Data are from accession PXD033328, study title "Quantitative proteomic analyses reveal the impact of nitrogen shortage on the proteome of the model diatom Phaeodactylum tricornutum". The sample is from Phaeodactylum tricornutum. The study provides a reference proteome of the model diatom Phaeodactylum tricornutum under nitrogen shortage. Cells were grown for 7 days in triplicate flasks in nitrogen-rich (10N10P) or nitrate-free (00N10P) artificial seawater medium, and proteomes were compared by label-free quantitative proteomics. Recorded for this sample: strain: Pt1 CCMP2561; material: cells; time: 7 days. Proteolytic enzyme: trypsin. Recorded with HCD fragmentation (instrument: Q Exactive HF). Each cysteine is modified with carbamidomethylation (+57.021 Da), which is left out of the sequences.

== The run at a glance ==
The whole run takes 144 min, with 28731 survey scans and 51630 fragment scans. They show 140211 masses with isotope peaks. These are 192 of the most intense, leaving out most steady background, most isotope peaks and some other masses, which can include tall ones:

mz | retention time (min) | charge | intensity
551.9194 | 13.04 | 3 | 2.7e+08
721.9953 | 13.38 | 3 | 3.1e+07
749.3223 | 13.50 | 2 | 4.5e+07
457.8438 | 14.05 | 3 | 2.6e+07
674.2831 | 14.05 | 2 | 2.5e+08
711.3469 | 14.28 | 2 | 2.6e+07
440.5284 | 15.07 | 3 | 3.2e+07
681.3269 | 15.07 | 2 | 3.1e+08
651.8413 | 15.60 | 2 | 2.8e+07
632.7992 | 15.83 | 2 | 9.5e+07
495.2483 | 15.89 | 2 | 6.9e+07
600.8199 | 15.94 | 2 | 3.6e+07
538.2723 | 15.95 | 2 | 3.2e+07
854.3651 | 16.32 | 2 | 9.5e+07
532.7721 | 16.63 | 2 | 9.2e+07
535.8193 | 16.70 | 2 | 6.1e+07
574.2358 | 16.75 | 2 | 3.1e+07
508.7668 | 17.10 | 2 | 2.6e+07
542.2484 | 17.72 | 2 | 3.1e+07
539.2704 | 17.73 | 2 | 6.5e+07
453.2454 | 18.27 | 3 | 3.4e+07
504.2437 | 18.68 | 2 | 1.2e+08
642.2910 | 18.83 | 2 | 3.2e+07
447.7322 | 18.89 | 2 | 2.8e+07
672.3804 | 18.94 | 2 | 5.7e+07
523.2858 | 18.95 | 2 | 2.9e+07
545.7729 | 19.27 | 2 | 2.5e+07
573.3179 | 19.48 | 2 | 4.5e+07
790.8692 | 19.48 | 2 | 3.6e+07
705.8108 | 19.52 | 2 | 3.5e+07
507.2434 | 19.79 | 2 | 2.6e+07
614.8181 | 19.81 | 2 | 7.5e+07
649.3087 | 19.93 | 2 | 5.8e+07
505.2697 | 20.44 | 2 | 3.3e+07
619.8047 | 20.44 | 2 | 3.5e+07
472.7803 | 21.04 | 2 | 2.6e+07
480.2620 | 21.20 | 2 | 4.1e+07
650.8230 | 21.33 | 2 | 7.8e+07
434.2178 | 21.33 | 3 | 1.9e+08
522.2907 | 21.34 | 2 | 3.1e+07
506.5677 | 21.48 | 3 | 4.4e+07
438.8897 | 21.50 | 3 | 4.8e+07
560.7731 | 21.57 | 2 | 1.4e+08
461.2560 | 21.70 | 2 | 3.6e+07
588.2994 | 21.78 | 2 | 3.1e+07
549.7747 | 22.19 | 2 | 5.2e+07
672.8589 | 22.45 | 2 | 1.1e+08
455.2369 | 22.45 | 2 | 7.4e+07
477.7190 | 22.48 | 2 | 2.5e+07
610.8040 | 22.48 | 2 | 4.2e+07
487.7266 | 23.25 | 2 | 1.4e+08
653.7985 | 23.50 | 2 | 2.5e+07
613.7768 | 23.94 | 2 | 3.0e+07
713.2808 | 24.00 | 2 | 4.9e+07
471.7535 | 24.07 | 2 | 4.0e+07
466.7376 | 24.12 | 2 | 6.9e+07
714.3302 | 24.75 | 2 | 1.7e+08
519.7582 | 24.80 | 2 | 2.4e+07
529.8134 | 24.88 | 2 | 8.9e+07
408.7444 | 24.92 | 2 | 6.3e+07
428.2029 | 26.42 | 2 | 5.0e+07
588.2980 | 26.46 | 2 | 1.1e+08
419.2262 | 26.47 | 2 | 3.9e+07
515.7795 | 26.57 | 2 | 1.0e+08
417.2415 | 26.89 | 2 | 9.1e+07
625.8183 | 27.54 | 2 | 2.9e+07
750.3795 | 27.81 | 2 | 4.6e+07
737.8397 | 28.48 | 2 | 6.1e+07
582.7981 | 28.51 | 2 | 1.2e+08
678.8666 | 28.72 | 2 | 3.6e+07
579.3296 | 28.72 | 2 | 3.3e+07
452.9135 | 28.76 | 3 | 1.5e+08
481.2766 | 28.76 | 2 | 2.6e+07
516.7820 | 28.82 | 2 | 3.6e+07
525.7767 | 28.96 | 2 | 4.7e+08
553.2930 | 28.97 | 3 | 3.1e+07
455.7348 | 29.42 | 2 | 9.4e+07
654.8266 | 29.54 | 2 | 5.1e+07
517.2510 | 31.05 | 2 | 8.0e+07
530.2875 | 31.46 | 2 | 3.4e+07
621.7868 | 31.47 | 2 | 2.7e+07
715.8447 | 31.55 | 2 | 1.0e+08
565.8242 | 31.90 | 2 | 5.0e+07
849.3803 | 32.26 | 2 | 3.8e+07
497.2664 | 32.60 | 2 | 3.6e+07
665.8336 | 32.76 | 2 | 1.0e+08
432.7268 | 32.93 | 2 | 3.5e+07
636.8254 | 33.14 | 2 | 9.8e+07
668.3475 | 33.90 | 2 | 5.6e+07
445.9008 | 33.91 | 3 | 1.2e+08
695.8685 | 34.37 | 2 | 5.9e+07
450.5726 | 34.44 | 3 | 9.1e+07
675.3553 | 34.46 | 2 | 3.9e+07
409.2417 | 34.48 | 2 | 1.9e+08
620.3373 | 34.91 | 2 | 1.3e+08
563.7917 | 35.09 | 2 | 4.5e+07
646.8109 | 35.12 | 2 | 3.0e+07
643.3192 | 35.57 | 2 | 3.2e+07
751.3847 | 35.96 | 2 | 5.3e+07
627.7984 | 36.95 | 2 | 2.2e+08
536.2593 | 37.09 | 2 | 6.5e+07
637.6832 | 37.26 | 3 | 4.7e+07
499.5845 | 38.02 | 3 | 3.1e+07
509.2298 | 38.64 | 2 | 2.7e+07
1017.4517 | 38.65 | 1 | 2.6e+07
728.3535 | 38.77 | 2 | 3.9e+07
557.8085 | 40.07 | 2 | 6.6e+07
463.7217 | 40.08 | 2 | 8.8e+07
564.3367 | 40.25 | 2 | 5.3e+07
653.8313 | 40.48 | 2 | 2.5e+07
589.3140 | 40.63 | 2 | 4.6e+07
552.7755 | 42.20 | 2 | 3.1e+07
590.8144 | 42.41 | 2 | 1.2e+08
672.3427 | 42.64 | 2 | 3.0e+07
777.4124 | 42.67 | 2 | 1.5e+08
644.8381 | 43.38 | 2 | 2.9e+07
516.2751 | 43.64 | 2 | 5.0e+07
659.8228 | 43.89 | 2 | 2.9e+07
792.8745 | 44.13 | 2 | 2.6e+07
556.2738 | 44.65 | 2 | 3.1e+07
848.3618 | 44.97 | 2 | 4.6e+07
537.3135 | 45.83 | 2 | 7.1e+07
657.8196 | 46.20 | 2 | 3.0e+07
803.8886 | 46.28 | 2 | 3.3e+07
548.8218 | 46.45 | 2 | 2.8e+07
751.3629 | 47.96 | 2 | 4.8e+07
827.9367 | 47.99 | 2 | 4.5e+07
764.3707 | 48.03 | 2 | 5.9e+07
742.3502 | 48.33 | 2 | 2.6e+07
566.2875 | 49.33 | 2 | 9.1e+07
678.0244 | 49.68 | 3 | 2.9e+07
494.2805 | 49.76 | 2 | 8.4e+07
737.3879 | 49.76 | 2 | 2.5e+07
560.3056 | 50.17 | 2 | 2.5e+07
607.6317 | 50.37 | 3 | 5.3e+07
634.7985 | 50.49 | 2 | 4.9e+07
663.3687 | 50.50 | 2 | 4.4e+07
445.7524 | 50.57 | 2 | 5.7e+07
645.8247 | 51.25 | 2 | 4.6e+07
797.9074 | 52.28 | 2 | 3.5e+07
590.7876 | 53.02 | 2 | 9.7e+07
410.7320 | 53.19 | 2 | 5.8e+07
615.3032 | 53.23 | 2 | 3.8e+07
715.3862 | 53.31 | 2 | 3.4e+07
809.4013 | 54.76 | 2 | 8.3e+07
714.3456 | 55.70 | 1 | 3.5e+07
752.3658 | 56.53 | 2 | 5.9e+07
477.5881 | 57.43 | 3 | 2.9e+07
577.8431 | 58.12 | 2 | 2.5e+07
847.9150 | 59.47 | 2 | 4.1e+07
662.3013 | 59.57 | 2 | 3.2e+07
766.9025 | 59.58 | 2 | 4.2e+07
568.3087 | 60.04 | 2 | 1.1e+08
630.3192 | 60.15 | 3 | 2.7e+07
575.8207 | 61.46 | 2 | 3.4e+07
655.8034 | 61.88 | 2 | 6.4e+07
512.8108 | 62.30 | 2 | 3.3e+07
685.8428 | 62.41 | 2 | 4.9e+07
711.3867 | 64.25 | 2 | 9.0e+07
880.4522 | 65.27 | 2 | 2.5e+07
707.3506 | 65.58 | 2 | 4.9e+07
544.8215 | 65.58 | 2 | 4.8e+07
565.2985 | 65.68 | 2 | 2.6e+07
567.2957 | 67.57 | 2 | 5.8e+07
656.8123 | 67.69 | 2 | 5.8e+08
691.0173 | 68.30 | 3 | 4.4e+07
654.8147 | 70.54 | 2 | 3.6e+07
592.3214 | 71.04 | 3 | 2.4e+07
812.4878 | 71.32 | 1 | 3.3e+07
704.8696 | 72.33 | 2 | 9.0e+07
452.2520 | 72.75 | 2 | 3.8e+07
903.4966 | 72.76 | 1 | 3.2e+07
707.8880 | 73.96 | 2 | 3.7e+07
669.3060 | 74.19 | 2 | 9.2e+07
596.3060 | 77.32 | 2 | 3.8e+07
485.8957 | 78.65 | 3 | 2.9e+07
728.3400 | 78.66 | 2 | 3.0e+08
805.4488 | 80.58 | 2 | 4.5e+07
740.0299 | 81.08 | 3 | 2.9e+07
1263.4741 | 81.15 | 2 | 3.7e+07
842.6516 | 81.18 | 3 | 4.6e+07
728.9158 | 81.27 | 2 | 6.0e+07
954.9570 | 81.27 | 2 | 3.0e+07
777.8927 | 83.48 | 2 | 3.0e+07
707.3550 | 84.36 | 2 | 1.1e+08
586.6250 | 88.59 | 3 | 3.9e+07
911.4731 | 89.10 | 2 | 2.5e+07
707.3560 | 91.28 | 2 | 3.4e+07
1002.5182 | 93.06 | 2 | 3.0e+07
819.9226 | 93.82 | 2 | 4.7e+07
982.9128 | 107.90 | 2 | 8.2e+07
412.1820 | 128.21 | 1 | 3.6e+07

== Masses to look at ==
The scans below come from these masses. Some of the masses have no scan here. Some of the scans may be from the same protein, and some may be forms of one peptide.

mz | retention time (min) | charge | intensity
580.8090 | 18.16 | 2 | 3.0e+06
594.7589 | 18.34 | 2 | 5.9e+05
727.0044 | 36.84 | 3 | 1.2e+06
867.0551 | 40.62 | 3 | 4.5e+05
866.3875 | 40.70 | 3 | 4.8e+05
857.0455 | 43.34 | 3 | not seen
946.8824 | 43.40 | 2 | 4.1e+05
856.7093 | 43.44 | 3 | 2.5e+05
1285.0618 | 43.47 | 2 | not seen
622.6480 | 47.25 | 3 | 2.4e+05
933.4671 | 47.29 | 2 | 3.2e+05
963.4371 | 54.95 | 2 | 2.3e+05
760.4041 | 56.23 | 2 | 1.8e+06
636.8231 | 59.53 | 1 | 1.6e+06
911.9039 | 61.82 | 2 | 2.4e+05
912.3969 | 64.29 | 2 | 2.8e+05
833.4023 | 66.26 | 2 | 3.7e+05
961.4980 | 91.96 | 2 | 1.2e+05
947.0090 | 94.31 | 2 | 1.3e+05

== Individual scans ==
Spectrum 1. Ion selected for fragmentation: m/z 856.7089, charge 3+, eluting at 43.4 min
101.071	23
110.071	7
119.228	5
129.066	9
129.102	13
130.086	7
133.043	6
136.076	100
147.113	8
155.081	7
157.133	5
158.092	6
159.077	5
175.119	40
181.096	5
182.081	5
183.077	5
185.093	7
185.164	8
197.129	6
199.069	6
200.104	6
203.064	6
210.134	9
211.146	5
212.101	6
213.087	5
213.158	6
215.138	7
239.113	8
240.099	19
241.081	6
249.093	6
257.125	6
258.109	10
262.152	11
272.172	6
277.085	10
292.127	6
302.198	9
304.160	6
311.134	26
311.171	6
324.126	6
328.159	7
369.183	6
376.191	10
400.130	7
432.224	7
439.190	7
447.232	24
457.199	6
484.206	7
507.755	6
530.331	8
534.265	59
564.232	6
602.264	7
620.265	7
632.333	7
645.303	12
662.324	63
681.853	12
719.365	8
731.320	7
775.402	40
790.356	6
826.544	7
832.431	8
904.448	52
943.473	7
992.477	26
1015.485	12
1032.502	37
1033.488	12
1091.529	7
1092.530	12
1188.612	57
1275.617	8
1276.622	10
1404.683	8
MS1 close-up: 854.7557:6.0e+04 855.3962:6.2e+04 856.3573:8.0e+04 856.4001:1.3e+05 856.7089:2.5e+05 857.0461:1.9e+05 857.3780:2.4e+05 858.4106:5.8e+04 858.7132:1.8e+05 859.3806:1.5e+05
Likeliest peptide: EAQQYSETTYDGYQEIQSANSR
Probability: 95%
Competing matches: none
From: 4a-hydroxytetrahydrobiopterin dehydratase (PHATRDRAFT_31544, B7FRM1)
Annotation: [(101.071, "Imm-Q"), (136.076, "Imm-Y"), (158.092, "y1-NH3+"), (159.077, "internal SA"), (175.119, "y1+"), (183.077, "b2-H2O+"), (200.104, "internal AQ"), (240.099, "internal QE-H2O"), (257.125, "internal QQ"), (258.109, "internal QE"), (262.152, "y2+"), (292.127, "internal QY"), (311.134, "b3-H2O+"), (328.159, "internal AQQ"), (376.191, "y3+"), (439.190, "b4-H2O+"), (447.232, "y4+"), (457.199, "b4+"), (507.755, "y9-H2O++"), (534.265, "y5+"), (602.264, "b5-H2O+"), (620.265, "b5+"), (645.303, "y6-NH3+"), (662.324, "y6+"), (775.402, "y7+"), (904.448, "y8+"), (1015.485, "y9-NH3+"), (1032.502, "y9+")]

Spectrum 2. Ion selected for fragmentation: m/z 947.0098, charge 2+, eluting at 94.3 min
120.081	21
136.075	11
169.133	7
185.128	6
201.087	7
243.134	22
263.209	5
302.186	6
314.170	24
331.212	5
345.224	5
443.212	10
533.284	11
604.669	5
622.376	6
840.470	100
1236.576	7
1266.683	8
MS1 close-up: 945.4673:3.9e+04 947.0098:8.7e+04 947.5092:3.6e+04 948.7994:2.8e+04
Likeliest peptide: LEAEIAPTLDPPLPNFR
Probability: 90%
Competing matches: none
From: SAP domain-containing protein (PTTT1_LOCUS40359, A0A8J9X5E3)
Annotation: [(120.081, "Imm-F"), (185.128, "internal IA"), (201.087, "internal EA"), (243.134, "b2+"), (314.170, "b3+"), (443.212, "b4+"), (533.284, "y4+"), (840.470, "y7+"), (1266.683, "y11+")]

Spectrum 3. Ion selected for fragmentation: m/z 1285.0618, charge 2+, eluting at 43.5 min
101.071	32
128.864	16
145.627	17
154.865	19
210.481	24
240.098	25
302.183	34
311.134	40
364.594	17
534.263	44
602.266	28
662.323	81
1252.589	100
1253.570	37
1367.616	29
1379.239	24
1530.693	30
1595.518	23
Likeliest peptide: EAQQYSETTYDGYQEIQSANSR picked at isotope +1
Probability: 60%
Competing matches: none
From: 4a-hydroxytetrahydrobiopterin dehydratase (PHATRDRAFT_31544, B7FRM1), if the peptide is right
Annotation: [(101.071, "Imm-Q"), (311.134, "b3-H2O+"), (534.263, "y5+"), (662.323, "y6+"), (1252.589, "y11+"), (1367.616, "y12+"), (1530.693, "y13+")]

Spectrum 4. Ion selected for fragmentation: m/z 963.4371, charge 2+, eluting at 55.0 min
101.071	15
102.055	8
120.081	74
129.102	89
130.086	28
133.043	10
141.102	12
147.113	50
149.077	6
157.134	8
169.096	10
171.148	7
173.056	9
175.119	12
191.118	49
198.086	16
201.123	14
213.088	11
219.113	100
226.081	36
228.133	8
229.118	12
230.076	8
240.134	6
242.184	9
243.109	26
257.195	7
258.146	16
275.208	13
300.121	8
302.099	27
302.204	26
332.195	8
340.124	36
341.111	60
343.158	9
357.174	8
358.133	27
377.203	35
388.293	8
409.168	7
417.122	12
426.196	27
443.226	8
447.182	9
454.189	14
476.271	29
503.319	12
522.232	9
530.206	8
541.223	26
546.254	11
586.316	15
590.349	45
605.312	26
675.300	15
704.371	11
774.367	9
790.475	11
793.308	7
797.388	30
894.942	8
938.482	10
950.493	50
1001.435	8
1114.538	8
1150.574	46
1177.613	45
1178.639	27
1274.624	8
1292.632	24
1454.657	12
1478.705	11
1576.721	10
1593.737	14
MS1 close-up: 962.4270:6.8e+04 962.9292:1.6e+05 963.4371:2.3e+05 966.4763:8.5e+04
Likeliest peptide: QNDLSGCPDSFVEVTEK picked at isotope +1
Probability: 99%
Competing matches: none
From: Fe2OG dioxygenase domain-containing protein (PTTT1_LOCUS38601, A0A8J9X7Q7)
Annotation: [(101.071, "a1+"), (102.055, "Imm-E"), (120.081, "Imm-F"), (129.102, "y1-H2O+"), (130.086, "y1-NH3+"), (133.043, "Imm-C(cam)"), (147.113, "y1+"), (226.081, "b2-NH3+"), (243.109, "b2+"), (258.146, "y2-H2O+"), (300.121, "internal PDS"), (340.124, "b3-H2O+"), (341.111, "b3-NH3+"), (358.133, "b3+"), (377.203, "y3+"), (454.189, "b4-NH3+"), (476.271, "y4+"), (541.223, "b5-NH3+"), (546.254, "internal PDSFV"), (605.312, "y5+"), (675.300, "y12-H2O++"), (938.482, "y8+"), (1150.574, "y10+"), (1454.657, "y13+")]

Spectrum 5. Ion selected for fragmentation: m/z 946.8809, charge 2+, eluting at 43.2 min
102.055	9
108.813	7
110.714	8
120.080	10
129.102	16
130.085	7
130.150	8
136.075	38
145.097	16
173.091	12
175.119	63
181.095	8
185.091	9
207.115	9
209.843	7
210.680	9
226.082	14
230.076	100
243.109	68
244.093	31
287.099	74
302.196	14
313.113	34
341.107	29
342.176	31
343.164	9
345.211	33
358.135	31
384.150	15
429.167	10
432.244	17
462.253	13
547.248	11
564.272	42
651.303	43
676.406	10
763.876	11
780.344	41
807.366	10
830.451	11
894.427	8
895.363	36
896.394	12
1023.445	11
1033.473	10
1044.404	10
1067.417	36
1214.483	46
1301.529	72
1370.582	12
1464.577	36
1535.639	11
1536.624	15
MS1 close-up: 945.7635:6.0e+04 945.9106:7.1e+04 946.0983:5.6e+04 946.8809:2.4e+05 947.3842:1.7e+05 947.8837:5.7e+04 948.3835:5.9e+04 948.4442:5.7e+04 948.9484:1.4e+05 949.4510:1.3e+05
Likeliest peptide: NDGAAYSFGDDESPYER
Probability: 99%
Competing matches: none
From: 4a-hydroxytetrahydrobiopterin dehydratase (PHATRDRAFT_31544, B7FRM1)
Annotation: [(102.055, "Imm-E"), (120.080, "Imm-F"), (136.075, "Imm-Y"), (175.119, "y1+"), (185.091, "internal SP"), (230.076, "b2+"), (287.099, "b3+"), (341.107, "b4-NH3+"), (358.135, "b4+"), (429.167, "b5+"), (547.248, "y4-NH3+"), (564.272, "y4+"), (651.303, "y5+"), (780.344, "y6+"), (895.363, "y7+"), (1067.417, "y9+"), (1214.483, "y10+"), (1301.529, "y11+"), (1464.577, "y12+"), (1535.639, "y13+")]

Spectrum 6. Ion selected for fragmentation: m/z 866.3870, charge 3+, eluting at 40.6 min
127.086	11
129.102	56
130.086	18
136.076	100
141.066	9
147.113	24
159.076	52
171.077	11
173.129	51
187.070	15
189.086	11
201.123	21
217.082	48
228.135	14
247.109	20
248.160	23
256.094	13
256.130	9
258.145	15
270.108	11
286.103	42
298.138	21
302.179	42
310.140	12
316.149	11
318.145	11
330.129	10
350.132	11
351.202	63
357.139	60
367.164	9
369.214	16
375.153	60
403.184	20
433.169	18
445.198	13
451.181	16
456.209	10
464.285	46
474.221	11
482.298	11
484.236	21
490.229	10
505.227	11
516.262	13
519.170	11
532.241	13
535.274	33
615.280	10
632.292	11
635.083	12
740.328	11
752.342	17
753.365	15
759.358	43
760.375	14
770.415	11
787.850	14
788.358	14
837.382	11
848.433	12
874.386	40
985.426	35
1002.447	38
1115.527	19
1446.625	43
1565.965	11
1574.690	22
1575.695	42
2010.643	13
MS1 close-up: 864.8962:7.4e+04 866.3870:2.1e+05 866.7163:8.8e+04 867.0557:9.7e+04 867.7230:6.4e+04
Likeliest peptide: ASDTVDAYTVGASDEIQDSHSAETK
Probability: 99%
Competing matches: none
From: 4a-hydroxytetrahydrobiopterin dehydratase (PHATRDRAFT_31544, B7FRM1)
Annotation: [(129.102, "y1-H2O+"), (130.086, "y1-NH3+"), (136.076, "Imm-Y"), (141.066, "b2-H2O+"), (147.113, "y1+"), (159.076, "b2+"), (173.129, "internal TV-CO"), (187.070, "internal DA"), (189.086, "internal DT-CO"), (201.123, "internal TV"), (217.082, "internal DT"), (228.135, "internal VGA"), (248.160, "y2+"), (256.094, "b3-H2O+"), (258.145, "internal TVG"), (298.138, "internal DTV-H2O"), (316.149, "internal DTV"), (350.132, "internal DAY"), (357.139, "b4-H2O+"), (375.153, "b4+"), (403.184, "internal SDTV"), (451.181, "internal DAYT"), (456.209, "b5-H2O+"), (474.221, "b5+"), (535.274, "y5+"), (759.358, "y7+"), (787.850, "y15++"), (788.358, "y15++ isotope"), (837.382, "y16++"), (874.386, "y8+"), (985.426, "y9-NH3+"), (1002.447, "y9+"), (1115.527, "y10+"), (1446.625, "y13+"), (1574.690, "y15+")]

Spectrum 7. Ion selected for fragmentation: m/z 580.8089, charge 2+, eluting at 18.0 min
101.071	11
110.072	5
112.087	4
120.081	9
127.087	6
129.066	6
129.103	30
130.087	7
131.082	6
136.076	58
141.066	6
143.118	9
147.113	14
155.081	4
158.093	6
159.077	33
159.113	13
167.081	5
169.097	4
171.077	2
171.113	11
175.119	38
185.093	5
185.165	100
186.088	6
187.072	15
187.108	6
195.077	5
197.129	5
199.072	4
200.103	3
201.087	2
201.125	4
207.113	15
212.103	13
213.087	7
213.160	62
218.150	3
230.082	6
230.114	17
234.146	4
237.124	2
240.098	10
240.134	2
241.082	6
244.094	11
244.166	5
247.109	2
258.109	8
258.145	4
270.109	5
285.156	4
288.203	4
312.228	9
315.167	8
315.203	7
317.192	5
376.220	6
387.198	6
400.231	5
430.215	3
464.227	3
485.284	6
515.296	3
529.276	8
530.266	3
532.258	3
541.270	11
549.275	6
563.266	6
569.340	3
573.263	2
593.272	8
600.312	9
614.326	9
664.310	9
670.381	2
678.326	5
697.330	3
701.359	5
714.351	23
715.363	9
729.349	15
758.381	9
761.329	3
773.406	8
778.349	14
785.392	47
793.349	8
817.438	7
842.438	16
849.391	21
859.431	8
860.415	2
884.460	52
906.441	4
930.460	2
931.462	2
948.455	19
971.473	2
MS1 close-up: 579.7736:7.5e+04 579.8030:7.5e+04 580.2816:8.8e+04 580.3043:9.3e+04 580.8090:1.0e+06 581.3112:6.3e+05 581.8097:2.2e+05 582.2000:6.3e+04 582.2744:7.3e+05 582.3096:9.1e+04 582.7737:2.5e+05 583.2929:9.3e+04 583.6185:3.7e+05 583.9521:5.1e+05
Likeliest peptide: VIVANAEM[Oxidation]AAR
Probability: 99%
Competing matches: none
From: Fe2OG dioxygenase domain-containing protein (PTTT1_LOCUS38601, A0A8J9X7Q7)
Annotation: [(112.087, "Imm-R-NH3"), (158.093, "y1-NH3+"), (175.119, "y1+"), (185.165, "a2+"), (213.160, "b2+"), (285.156, "internal VAN"), (312.228, "b3+"), (317.192, "y3+"), (400.231, "y4-CH4SO+"), (464.227, "y4+"), (529.276, "y5-CH4SO+"), (593.272, "y5+"), (600.312, "y6-CH4SO+"), (664.310, "y6+"), (714.351, "y7-CH4SO+"), (761.329, "y7-NH3+"), (778.349, "y7+"), (785.392, "y8-CH4SO+"), (849.391, "y8+"), (884.460, "y9-CH4SO+"), (948.455, "y9+")]

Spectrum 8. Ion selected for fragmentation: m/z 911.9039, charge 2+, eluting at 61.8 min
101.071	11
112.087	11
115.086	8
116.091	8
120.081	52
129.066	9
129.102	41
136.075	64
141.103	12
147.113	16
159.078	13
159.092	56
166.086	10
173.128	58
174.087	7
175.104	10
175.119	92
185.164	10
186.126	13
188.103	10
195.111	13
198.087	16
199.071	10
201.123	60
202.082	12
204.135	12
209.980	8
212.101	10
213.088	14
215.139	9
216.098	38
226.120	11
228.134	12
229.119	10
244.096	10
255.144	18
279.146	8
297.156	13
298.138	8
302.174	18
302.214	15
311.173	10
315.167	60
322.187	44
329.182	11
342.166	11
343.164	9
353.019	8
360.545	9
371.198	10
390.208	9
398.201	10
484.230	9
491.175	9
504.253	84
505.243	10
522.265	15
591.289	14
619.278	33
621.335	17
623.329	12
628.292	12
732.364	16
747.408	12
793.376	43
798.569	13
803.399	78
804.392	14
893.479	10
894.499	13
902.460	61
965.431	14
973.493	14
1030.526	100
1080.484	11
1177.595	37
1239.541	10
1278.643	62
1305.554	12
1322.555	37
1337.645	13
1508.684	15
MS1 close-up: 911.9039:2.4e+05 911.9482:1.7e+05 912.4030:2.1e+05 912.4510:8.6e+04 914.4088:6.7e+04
Likeliest peptide: NSLWNENGDGDVAFER
Probability: 98%
Competing matches: none
From: 4a-hydroxytetrahydrobiopterin dehydratase (PHATRDRAFT_31544, B7FRM1)
Annotation: [(112.087, "Imm-R-NH3"), (120.081, "Imm-F"), (159.092, "Imm-W"), (174.087, "a2+"), (175.119, "y1+"), (202.082, "b2+"), (297.156, "b3-H2O+"), (298.138, "b3-NH3+"), (315.167, "b3+"), (504.253, "y4-H2O+"), (505.243, "y4-NH3+"), (522.265, "y4+"), (621.335, "y5+"), (793.376, "y7+"), (965.431, "y9+"), (1322.555, "y12+")]

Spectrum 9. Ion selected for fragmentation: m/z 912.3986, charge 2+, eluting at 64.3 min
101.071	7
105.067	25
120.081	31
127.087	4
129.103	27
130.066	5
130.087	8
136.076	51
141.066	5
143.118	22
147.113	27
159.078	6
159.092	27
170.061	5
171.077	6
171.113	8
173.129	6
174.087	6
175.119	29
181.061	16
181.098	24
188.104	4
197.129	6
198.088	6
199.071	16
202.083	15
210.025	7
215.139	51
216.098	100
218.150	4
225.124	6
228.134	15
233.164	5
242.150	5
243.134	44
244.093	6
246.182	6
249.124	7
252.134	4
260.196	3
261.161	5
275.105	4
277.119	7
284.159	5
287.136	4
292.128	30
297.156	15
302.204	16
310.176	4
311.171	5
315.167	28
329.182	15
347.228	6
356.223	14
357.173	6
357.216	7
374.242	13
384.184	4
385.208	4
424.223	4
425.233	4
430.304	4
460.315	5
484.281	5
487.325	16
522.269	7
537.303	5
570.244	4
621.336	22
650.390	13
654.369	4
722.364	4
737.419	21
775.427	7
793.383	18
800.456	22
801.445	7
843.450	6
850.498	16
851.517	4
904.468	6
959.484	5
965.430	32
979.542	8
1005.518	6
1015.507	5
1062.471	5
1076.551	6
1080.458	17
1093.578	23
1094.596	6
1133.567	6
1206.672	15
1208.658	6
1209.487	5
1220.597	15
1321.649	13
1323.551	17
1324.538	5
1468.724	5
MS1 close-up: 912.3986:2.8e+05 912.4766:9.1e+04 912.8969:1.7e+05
Relative to scan 8, the neutral mass is about 0.99 Da heavier. The peaks in common include that scan's b2+, b3+, y1+, y4+, y5+, y7+ and y9+. Shifted by that mass: that scan's y12+ to 1323.551.
Likeliest peptide: NSLWNEN[Deamidated]GDGDVAFER
Probability: 99%
Competing matches: none
From: 4a-hydroxytetrahydrobiopterin dehydratase (PHATRDRAFT_31544, B7FRM1)
Annotation: [(120.081, "Imm-F"), (159.092, "Imm-W"), (174.087, "a2+"), (175.119, "y1+"), (202.083, "b2+"), (287.136, "y2-NH3+"), (297.156, "b3-H2O+"), (315.167, "b3+"), (522.269, "y4+"), (621.336, "y5+"), (793.383, "y7+"), (965.430, "y9+"), (1080.458, "y10+"), (1209.487, "y11+"), (1323.551, "y12+")]

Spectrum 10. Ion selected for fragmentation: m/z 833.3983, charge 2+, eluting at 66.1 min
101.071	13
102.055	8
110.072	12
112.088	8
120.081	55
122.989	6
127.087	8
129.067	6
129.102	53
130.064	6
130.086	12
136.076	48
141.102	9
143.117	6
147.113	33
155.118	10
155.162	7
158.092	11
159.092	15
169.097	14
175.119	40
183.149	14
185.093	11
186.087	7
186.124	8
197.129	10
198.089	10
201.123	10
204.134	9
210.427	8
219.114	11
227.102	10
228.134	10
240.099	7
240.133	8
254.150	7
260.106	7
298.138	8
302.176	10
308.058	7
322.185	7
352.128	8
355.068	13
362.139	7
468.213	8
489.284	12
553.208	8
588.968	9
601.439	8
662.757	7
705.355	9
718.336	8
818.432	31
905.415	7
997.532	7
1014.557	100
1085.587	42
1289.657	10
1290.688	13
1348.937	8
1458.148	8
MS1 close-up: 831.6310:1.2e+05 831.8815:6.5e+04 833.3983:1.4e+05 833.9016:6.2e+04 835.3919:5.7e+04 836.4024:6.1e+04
Likeliest peptide: DNM[Oxidation]GFAPVLSESINR
Probability: 90%
Competing matches: none
From: Fe2OG dioxygenase domain-containing protein (PTTT1_LOCUS38601, A0A8J9X7Q7)
Annotation: [(102.055, "Imm-E"), (112.088, "Imm-R-NH3"), (120.081, "Imm-F"), (158.092, "y1-NH3+"), (175.119, "y1+"), (489.284, "y4+"), (705.355, "y6+"), (818.432, "y7+"), (997.532, "y9-NH3+"), (1014.557, "y9+"), (1085.587, "y10+")]

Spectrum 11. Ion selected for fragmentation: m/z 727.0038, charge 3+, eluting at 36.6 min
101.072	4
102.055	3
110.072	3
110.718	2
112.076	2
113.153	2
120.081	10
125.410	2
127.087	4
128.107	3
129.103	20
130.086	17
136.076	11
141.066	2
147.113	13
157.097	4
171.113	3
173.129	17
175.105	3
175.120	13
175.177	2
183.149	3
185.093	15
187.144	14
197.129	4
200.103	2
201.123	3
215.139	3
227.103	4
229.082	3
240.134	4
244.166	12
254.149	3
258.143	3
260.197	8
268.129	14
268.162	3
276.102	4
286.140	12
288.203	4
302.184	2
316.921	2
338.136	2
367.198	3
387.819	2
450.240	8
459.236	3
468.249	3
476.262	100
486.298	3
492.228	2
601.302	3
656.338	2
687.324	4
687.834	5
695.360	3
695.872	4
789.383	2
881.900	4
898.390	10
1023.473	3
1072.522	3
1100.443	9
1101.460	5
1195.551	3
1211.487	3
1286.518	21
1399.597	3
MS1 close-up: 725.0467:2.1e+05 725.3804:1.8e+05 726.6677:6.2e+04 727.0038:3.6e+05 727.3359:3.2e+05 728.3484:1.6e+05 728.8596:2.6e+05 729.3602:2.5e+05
Likeliest peptide: TTTLGESDGDEEVRPDPGFR picked at isotope +1
Probability: 60%
Competing matches: none
From: 4a-hydroxytetrahydrobiopterin dehydratase (PHATRDRAFT_31544, B7FRM1), if the peptide is right
Annotation: [(102.055, "Imm-E"), (120.081, "Imm-F"), (175.105, "a2+"), (175.120, "y1+"), (185.093, "b2-H2O+"), (286.140, "b3-H2O+"), (459.236, "y4-NH3+"), (476.262, "y4+"), (601.302, "y10++"), (687.324, "y12++")]

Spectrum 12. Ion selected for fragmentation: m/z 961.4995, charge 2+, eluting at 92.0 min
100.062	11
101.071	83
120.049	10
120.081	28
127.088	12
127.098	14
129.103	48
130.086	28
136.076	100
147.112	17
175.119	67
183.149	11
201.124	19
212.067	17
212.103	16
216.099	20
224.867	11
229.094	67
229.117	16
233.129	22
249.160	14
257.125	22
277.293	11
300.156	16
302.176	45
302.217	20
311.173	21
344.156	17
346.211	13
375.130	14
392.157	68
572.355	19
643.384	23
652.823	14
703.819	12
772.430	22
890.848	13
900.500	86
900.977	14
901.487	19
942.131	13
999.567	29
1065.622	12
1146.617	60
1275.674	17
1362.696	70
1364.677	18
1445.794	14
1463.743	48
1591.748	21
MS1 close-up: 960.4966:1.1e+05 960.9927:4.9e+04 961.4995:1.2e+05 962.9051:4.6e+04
Likeliest peptide: none found

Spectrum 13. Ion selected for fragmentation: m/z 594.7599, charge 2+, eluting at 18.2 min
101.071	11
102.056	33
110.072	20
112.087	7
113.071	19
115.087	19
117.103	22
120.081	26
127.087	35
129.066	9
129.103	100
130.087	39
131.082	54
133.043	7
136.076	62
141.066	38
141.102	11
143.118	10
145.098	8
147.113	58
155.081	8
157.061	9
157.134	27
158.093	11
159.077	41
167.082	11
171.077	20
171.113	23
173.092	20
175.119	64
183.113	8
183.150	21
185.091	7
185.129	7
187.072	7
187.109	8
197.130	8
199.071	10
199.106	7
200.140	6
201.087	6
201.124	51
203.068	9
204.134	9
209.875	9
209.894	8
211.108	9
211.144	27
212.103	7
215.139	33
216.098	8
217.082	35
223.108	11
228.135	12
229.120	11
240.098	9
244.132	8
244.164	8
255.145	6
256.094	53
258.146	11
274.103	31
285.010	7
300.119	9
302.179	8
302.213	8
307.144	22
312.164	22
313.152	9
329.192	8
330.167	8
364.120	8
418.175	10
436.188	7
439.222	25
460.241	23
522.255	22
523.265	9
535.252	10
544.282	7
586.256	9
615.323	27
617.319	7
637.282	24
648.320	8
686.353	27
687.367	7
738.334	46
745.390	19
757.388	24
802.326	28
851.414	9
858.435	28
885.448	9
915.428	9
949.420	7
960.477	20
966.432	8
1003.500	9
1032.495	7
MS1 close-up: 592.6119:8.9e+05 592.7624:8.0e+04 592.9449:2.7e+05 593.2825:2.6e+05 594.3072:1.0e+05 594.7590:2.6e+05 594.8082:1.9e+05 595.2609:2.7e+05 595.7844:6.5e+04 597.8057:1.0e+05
Likeliest peptide: ASDLTDM[Oxidation]YEK
Probability: 99%
Competing matches: none
From: 4a-hydroxytetrahydrobiopterin dehydratase (PHATRDRAFT_31544, B7FRM1)
Annotation: [(102.056, "Imm-E"), (129.103, "y1-H2O+"), (130.087, "y1-NH3+"), (131.082, "a2+"), (136.076, "Imm-Y"), (141.066, "b2-H2O+"), (147.113, "y1+"), (159.077, "b2+"), (256.094, "b3-H2O+"), (258.146, "y2-H2O+"), (274.103, "b3+"), (330.167, "internal DLT"), (364.120, "internal TDM[Oxidation]"), (439.222, "y3+"), (522.255, "y4-CH4SO+"), (586.256, "y4+"), (637.282, "y5-CH4SO+"), (738.334, "y6-CH4SO+"), (802.326, "y6+"), (851.414, "y7-CH4SO+"), (915.428, "y7+")]

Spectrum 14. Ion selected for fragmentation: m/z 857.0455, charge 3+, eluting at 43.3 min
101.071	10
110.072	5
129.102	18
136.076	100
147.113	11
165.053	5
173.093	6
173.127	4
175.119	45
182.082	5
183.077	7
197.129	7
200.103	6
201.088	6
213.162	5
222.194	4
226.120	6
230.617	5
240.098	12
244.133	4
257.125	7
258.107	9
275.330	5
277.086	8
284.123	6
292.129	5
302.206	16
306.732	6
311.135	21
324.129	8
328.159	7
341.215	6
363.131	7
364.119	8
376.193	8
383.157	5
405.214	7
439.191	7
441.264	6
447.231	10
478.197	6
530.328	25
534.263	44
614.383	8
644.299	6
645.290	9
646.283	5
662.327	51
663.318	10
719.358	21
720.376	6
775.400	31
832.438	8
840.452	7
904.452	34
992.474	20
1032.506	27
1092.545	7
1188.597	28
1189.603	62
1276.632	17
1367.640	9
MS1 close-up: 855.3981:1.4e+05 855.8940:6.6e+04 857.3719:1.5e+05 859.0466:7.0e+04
Likeliest peptide: EAQQYSETTYDGYQEIQSANSR picked at isotope +1
Probability: 90%
Competing matches: none
From: 4a-hydroxytetrahydrobiopterin dehydratase (PHATRDRAFT_31544, B7FRM1)
Annotation: [(101.071, "Imm-Q"), (136.076, "Imm-Y"), (173.093, "a2+"), (175.119, "y1+"), (183.077, "b2-H2O+"), (200.103, "internal AQ"), (201.088, "b2+"), (240.098, "internal QE-H2O"), (257.125, "internal QQ"), (258.107, "internal QE"), (292.129, "internal QY"), (311.135, "b3-H2O+"), (328.159, "internal AQQ"), (376.193, "y3+"), (439.191, "b4-H2O+"), (447.231, "y4+"), (478.197, "internal GYQE"), (534.263, "y5+"), (644.299, "y6-H2O+"), (645.290, "y6-NH3+"), (662.327, "y6+"), (775.400, "y7+"), (904.452, "y8+"), (1032.506, "y9+"), (1367.640, "y12+")]

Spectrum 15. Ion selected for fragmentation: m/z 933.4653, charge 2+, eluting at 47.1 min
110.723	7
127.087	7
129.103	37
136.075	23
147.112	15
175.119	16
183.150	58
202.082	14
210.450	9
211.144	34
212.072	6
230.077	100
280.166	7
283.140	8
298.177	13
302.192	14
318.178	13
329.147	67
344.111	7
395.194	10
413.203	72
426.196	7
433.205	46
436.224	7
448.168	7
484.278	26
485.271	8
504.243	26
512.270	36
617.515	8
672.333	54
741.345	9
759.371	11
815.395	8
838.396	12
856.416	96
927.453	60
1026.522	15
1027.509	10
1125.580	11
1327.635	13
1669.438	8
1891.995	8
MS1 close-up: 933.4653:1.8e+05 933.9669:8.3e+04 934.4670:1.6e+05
Likeliest peptide: NDVPISDVVAPSPAAN[Deamidated]GNK
Probability: 98%
Competing matches: none
From: 4a-hydroxytetrahydrobiopterin dehydratase (PHATRDRAFT_31544, B7FRM1)
Annotation: [(129.103, "y1-H2O+"), (147.112, "y1+"), (183.150, "internal PI-CO"), (202.082, "a2+"), (211.144, "internal PI"), (230.077, "b2+"), (280.166, "internal PIS-H2O"), (298.177, "internal PIS"), (318.178, "y3+"), (329.147, "b3+"), (413.203, "internal PISD"), (426.196, "b4+"), (433.205, "y4+"), (504.243, "y5+"), (512.270, "internal PISDV"), (672.333, "y7+"), (741.345, "b7+"), (759.371, "y8+"), (838.396, "y9-H2O+"), (856.416, "y9+"), (927.453, "y10+"), (1026.522, "y11+"), (1125.580, "y12+")]

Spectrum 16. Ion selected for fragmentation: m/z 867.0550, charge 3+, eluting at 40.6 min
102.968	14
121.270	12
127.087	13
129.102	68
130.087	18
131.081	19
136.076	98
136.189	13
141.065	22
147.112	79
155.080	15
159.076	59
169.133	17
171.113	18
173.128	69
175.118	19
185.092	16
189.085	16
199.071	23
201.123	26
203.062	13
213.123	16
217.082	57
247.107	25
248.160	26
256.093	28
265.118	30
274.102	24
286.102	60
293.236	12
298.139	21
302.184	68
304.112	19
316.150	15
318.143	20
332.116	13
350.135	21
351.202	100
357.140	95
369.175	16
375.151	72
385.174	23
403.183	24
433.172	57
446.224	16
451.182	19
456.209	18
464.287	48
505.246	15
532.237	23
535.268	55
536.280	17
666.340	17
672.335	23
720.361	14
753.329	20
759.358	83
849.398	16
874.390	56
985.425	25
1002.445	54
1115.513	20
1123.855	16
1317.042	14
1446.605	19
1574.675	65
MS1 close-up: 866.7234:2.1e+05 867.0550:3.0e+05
Likeliest peptide: ASDTVDAYTVGASDEIQDSHSAETK picked at isotope +2
Probability: 99%
Competing matches: none
From: 4a-hydroxytetrahydrobiopterin dehydratase (PHATRDRAFT_31544, B7FRM1)
Annotation: [(129.102, "y1-H2O+"), (130.087, "y1-NH3+"), (131.081, "a2+"), (136.076, "Imm-Y"), (141.065, "b2-H2O+"), (147.112, "y1+"), (159.076, "b2+"), (173.128, "internal TV-CO"), (189.085, "internal DT-CO"), (199.071, "internal DT-H2O"), (201.123, "internal TV"), (217.082, "internal DT"), (247.107, "internal YT-H2O"), (248.160, "y2+"), (256.093, "b3-H2O+"), (265.118, "internal YT"), (274.102, "b3+"), (286.102, "internal SDT-H2O"), (298.139, "internal DTV-H2O"), (304.112, "internal SDT"), (316.150, "internal DTV"), (350.135, "internal DAY"), (357.140, "b4-H2O+"), (375.151, "b4+"), (403.183, "internal SDTV"), (451.182, "internal DAYT"), (456.209, "b5-H2O+"), (535.268, "y5+"), (672.335, "y6+"), (759.358, "y7+"), (874.390, "y8+"), (985.425, "y9-NH3+"), (1002.445, "y9+"), (1115.513, "y10+"), (1446.605, "y13+"), (1574.675, "y15+")]

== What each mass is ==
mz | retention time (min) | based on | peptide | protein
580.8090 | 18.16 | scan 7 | VIVANAEM[Oxidation]AAR | Fe2OG dioxygenase domain-containing protein (A0A8J9X7Q7)
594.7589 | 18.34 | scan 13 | ASDLTDM[Oxidation]YEK | 4a-hydroxytetrahydrobiopterin dehydratase (B7FRM1)
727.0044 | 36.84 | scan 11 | TTTLGESDGDEEVRPDPGFR picked at isotope +1 (uncertain) | 4a-hydroxytetrahydrobiopterin dehydratase (B7FRM1), if the peptide is right
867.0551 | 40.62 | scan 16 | ASDTVDAYTVGASDEIQDSHSAETK picked at isotope +2 | 4a-hydroxytetrahydrobiopterin dehydratase (B7FRM1)
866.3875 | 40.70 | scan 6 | ASDTVDAYTVGASDEIQDSHSAETK | 4a-hydroxytetrahydrobiopterin dehydratase (B7FRM1)
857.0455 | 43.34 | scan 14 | EAQQYSETTYDGYQEIQSANSR picked at isotope +1 | 4a-hydroxytetrahydrobiopterin dehydratase (B7FRM1)
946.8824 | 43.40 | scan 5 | NDGAAYSFGDDESPYER | 4a-hydroxytetrahydrobiopterin dehydratase (B7FRM1)
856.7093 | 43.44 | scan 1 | EAQQYSETTYDGYQEIQSANSR | 4a-hydroxytetrahydrobiopterin dehydratase (B7FRM1)
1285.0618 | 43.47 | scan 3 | EAQQYSETTYDGYQEIQSANSR picked at isotope +1 (uncertain) | 4a-hydroxytetrahydrobiopterin dehydratase (B7FRM1), if the peptide is right
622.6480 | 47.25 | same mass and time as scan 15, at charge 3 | NDVPISDVVAPSPAAN[Deamidated]GNK | 4a-hydroxytetrahydrobiopterin dehydratase (B7FRM1)
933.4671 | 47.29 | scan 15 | NDVPISDVVAPSPAAN[Deamidated]GNK | 4a-hydroxytetrahydrobiopterin dehydratase (B7FRM1)
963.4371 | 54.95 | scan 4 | QNDLSGCPDSFVEVTEK picked at isotope +1 | Fe2OG dioxygenase domain-containing protein (A0A8J9X7Q7)
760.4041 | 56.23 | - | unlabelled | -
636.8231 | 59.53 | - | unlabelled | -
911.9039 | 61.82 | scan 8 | NSLWNENGDGDVAFER | 4a-hydroxytetrahydrobiopterin dehydratase (B7FRM1)
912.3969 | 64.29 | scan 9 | NSLWNEN[Deamidated]GDGDVAFER | 4a-hydroxytetrahydrobiopterin dehydratase (B7FRM1)
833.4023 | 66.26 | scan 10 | DNM[Oxidation]GFAPVLSESINR | Fe2OG dioxygenase domain-containing protein (A0A8J9X7Q7)
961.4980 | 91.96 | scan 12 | unlabelled | -
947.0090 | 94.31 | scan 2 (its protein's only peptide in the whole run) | LEAEIAPTLDPPLPNFR | SAP domain-containing protein (A0A8J9X5E3) (rests on one peptide)

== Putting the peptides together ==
- Scans 1, 5, 6, 8, 9, 13, 14, 15 and 16: 6 peptides of 4a-hydroxytetrahydrobiopterin dehydratase (PHATRDRAFT_31544, B7FRM1). These scans cover residues 788-803, 810-826, 852-886 and 956-996 of its 1033 residues. Scans 3 and 11 may belong here too.
- Scans 4, 7 and 10: 3 peptides of Fe2OG dioxygenase domain-containing protein (PTTT1_LOCUS38601, A0A8J9X7Q7). These scans cover residues 85-99, 118-134 and 276-286 of its 337 residues.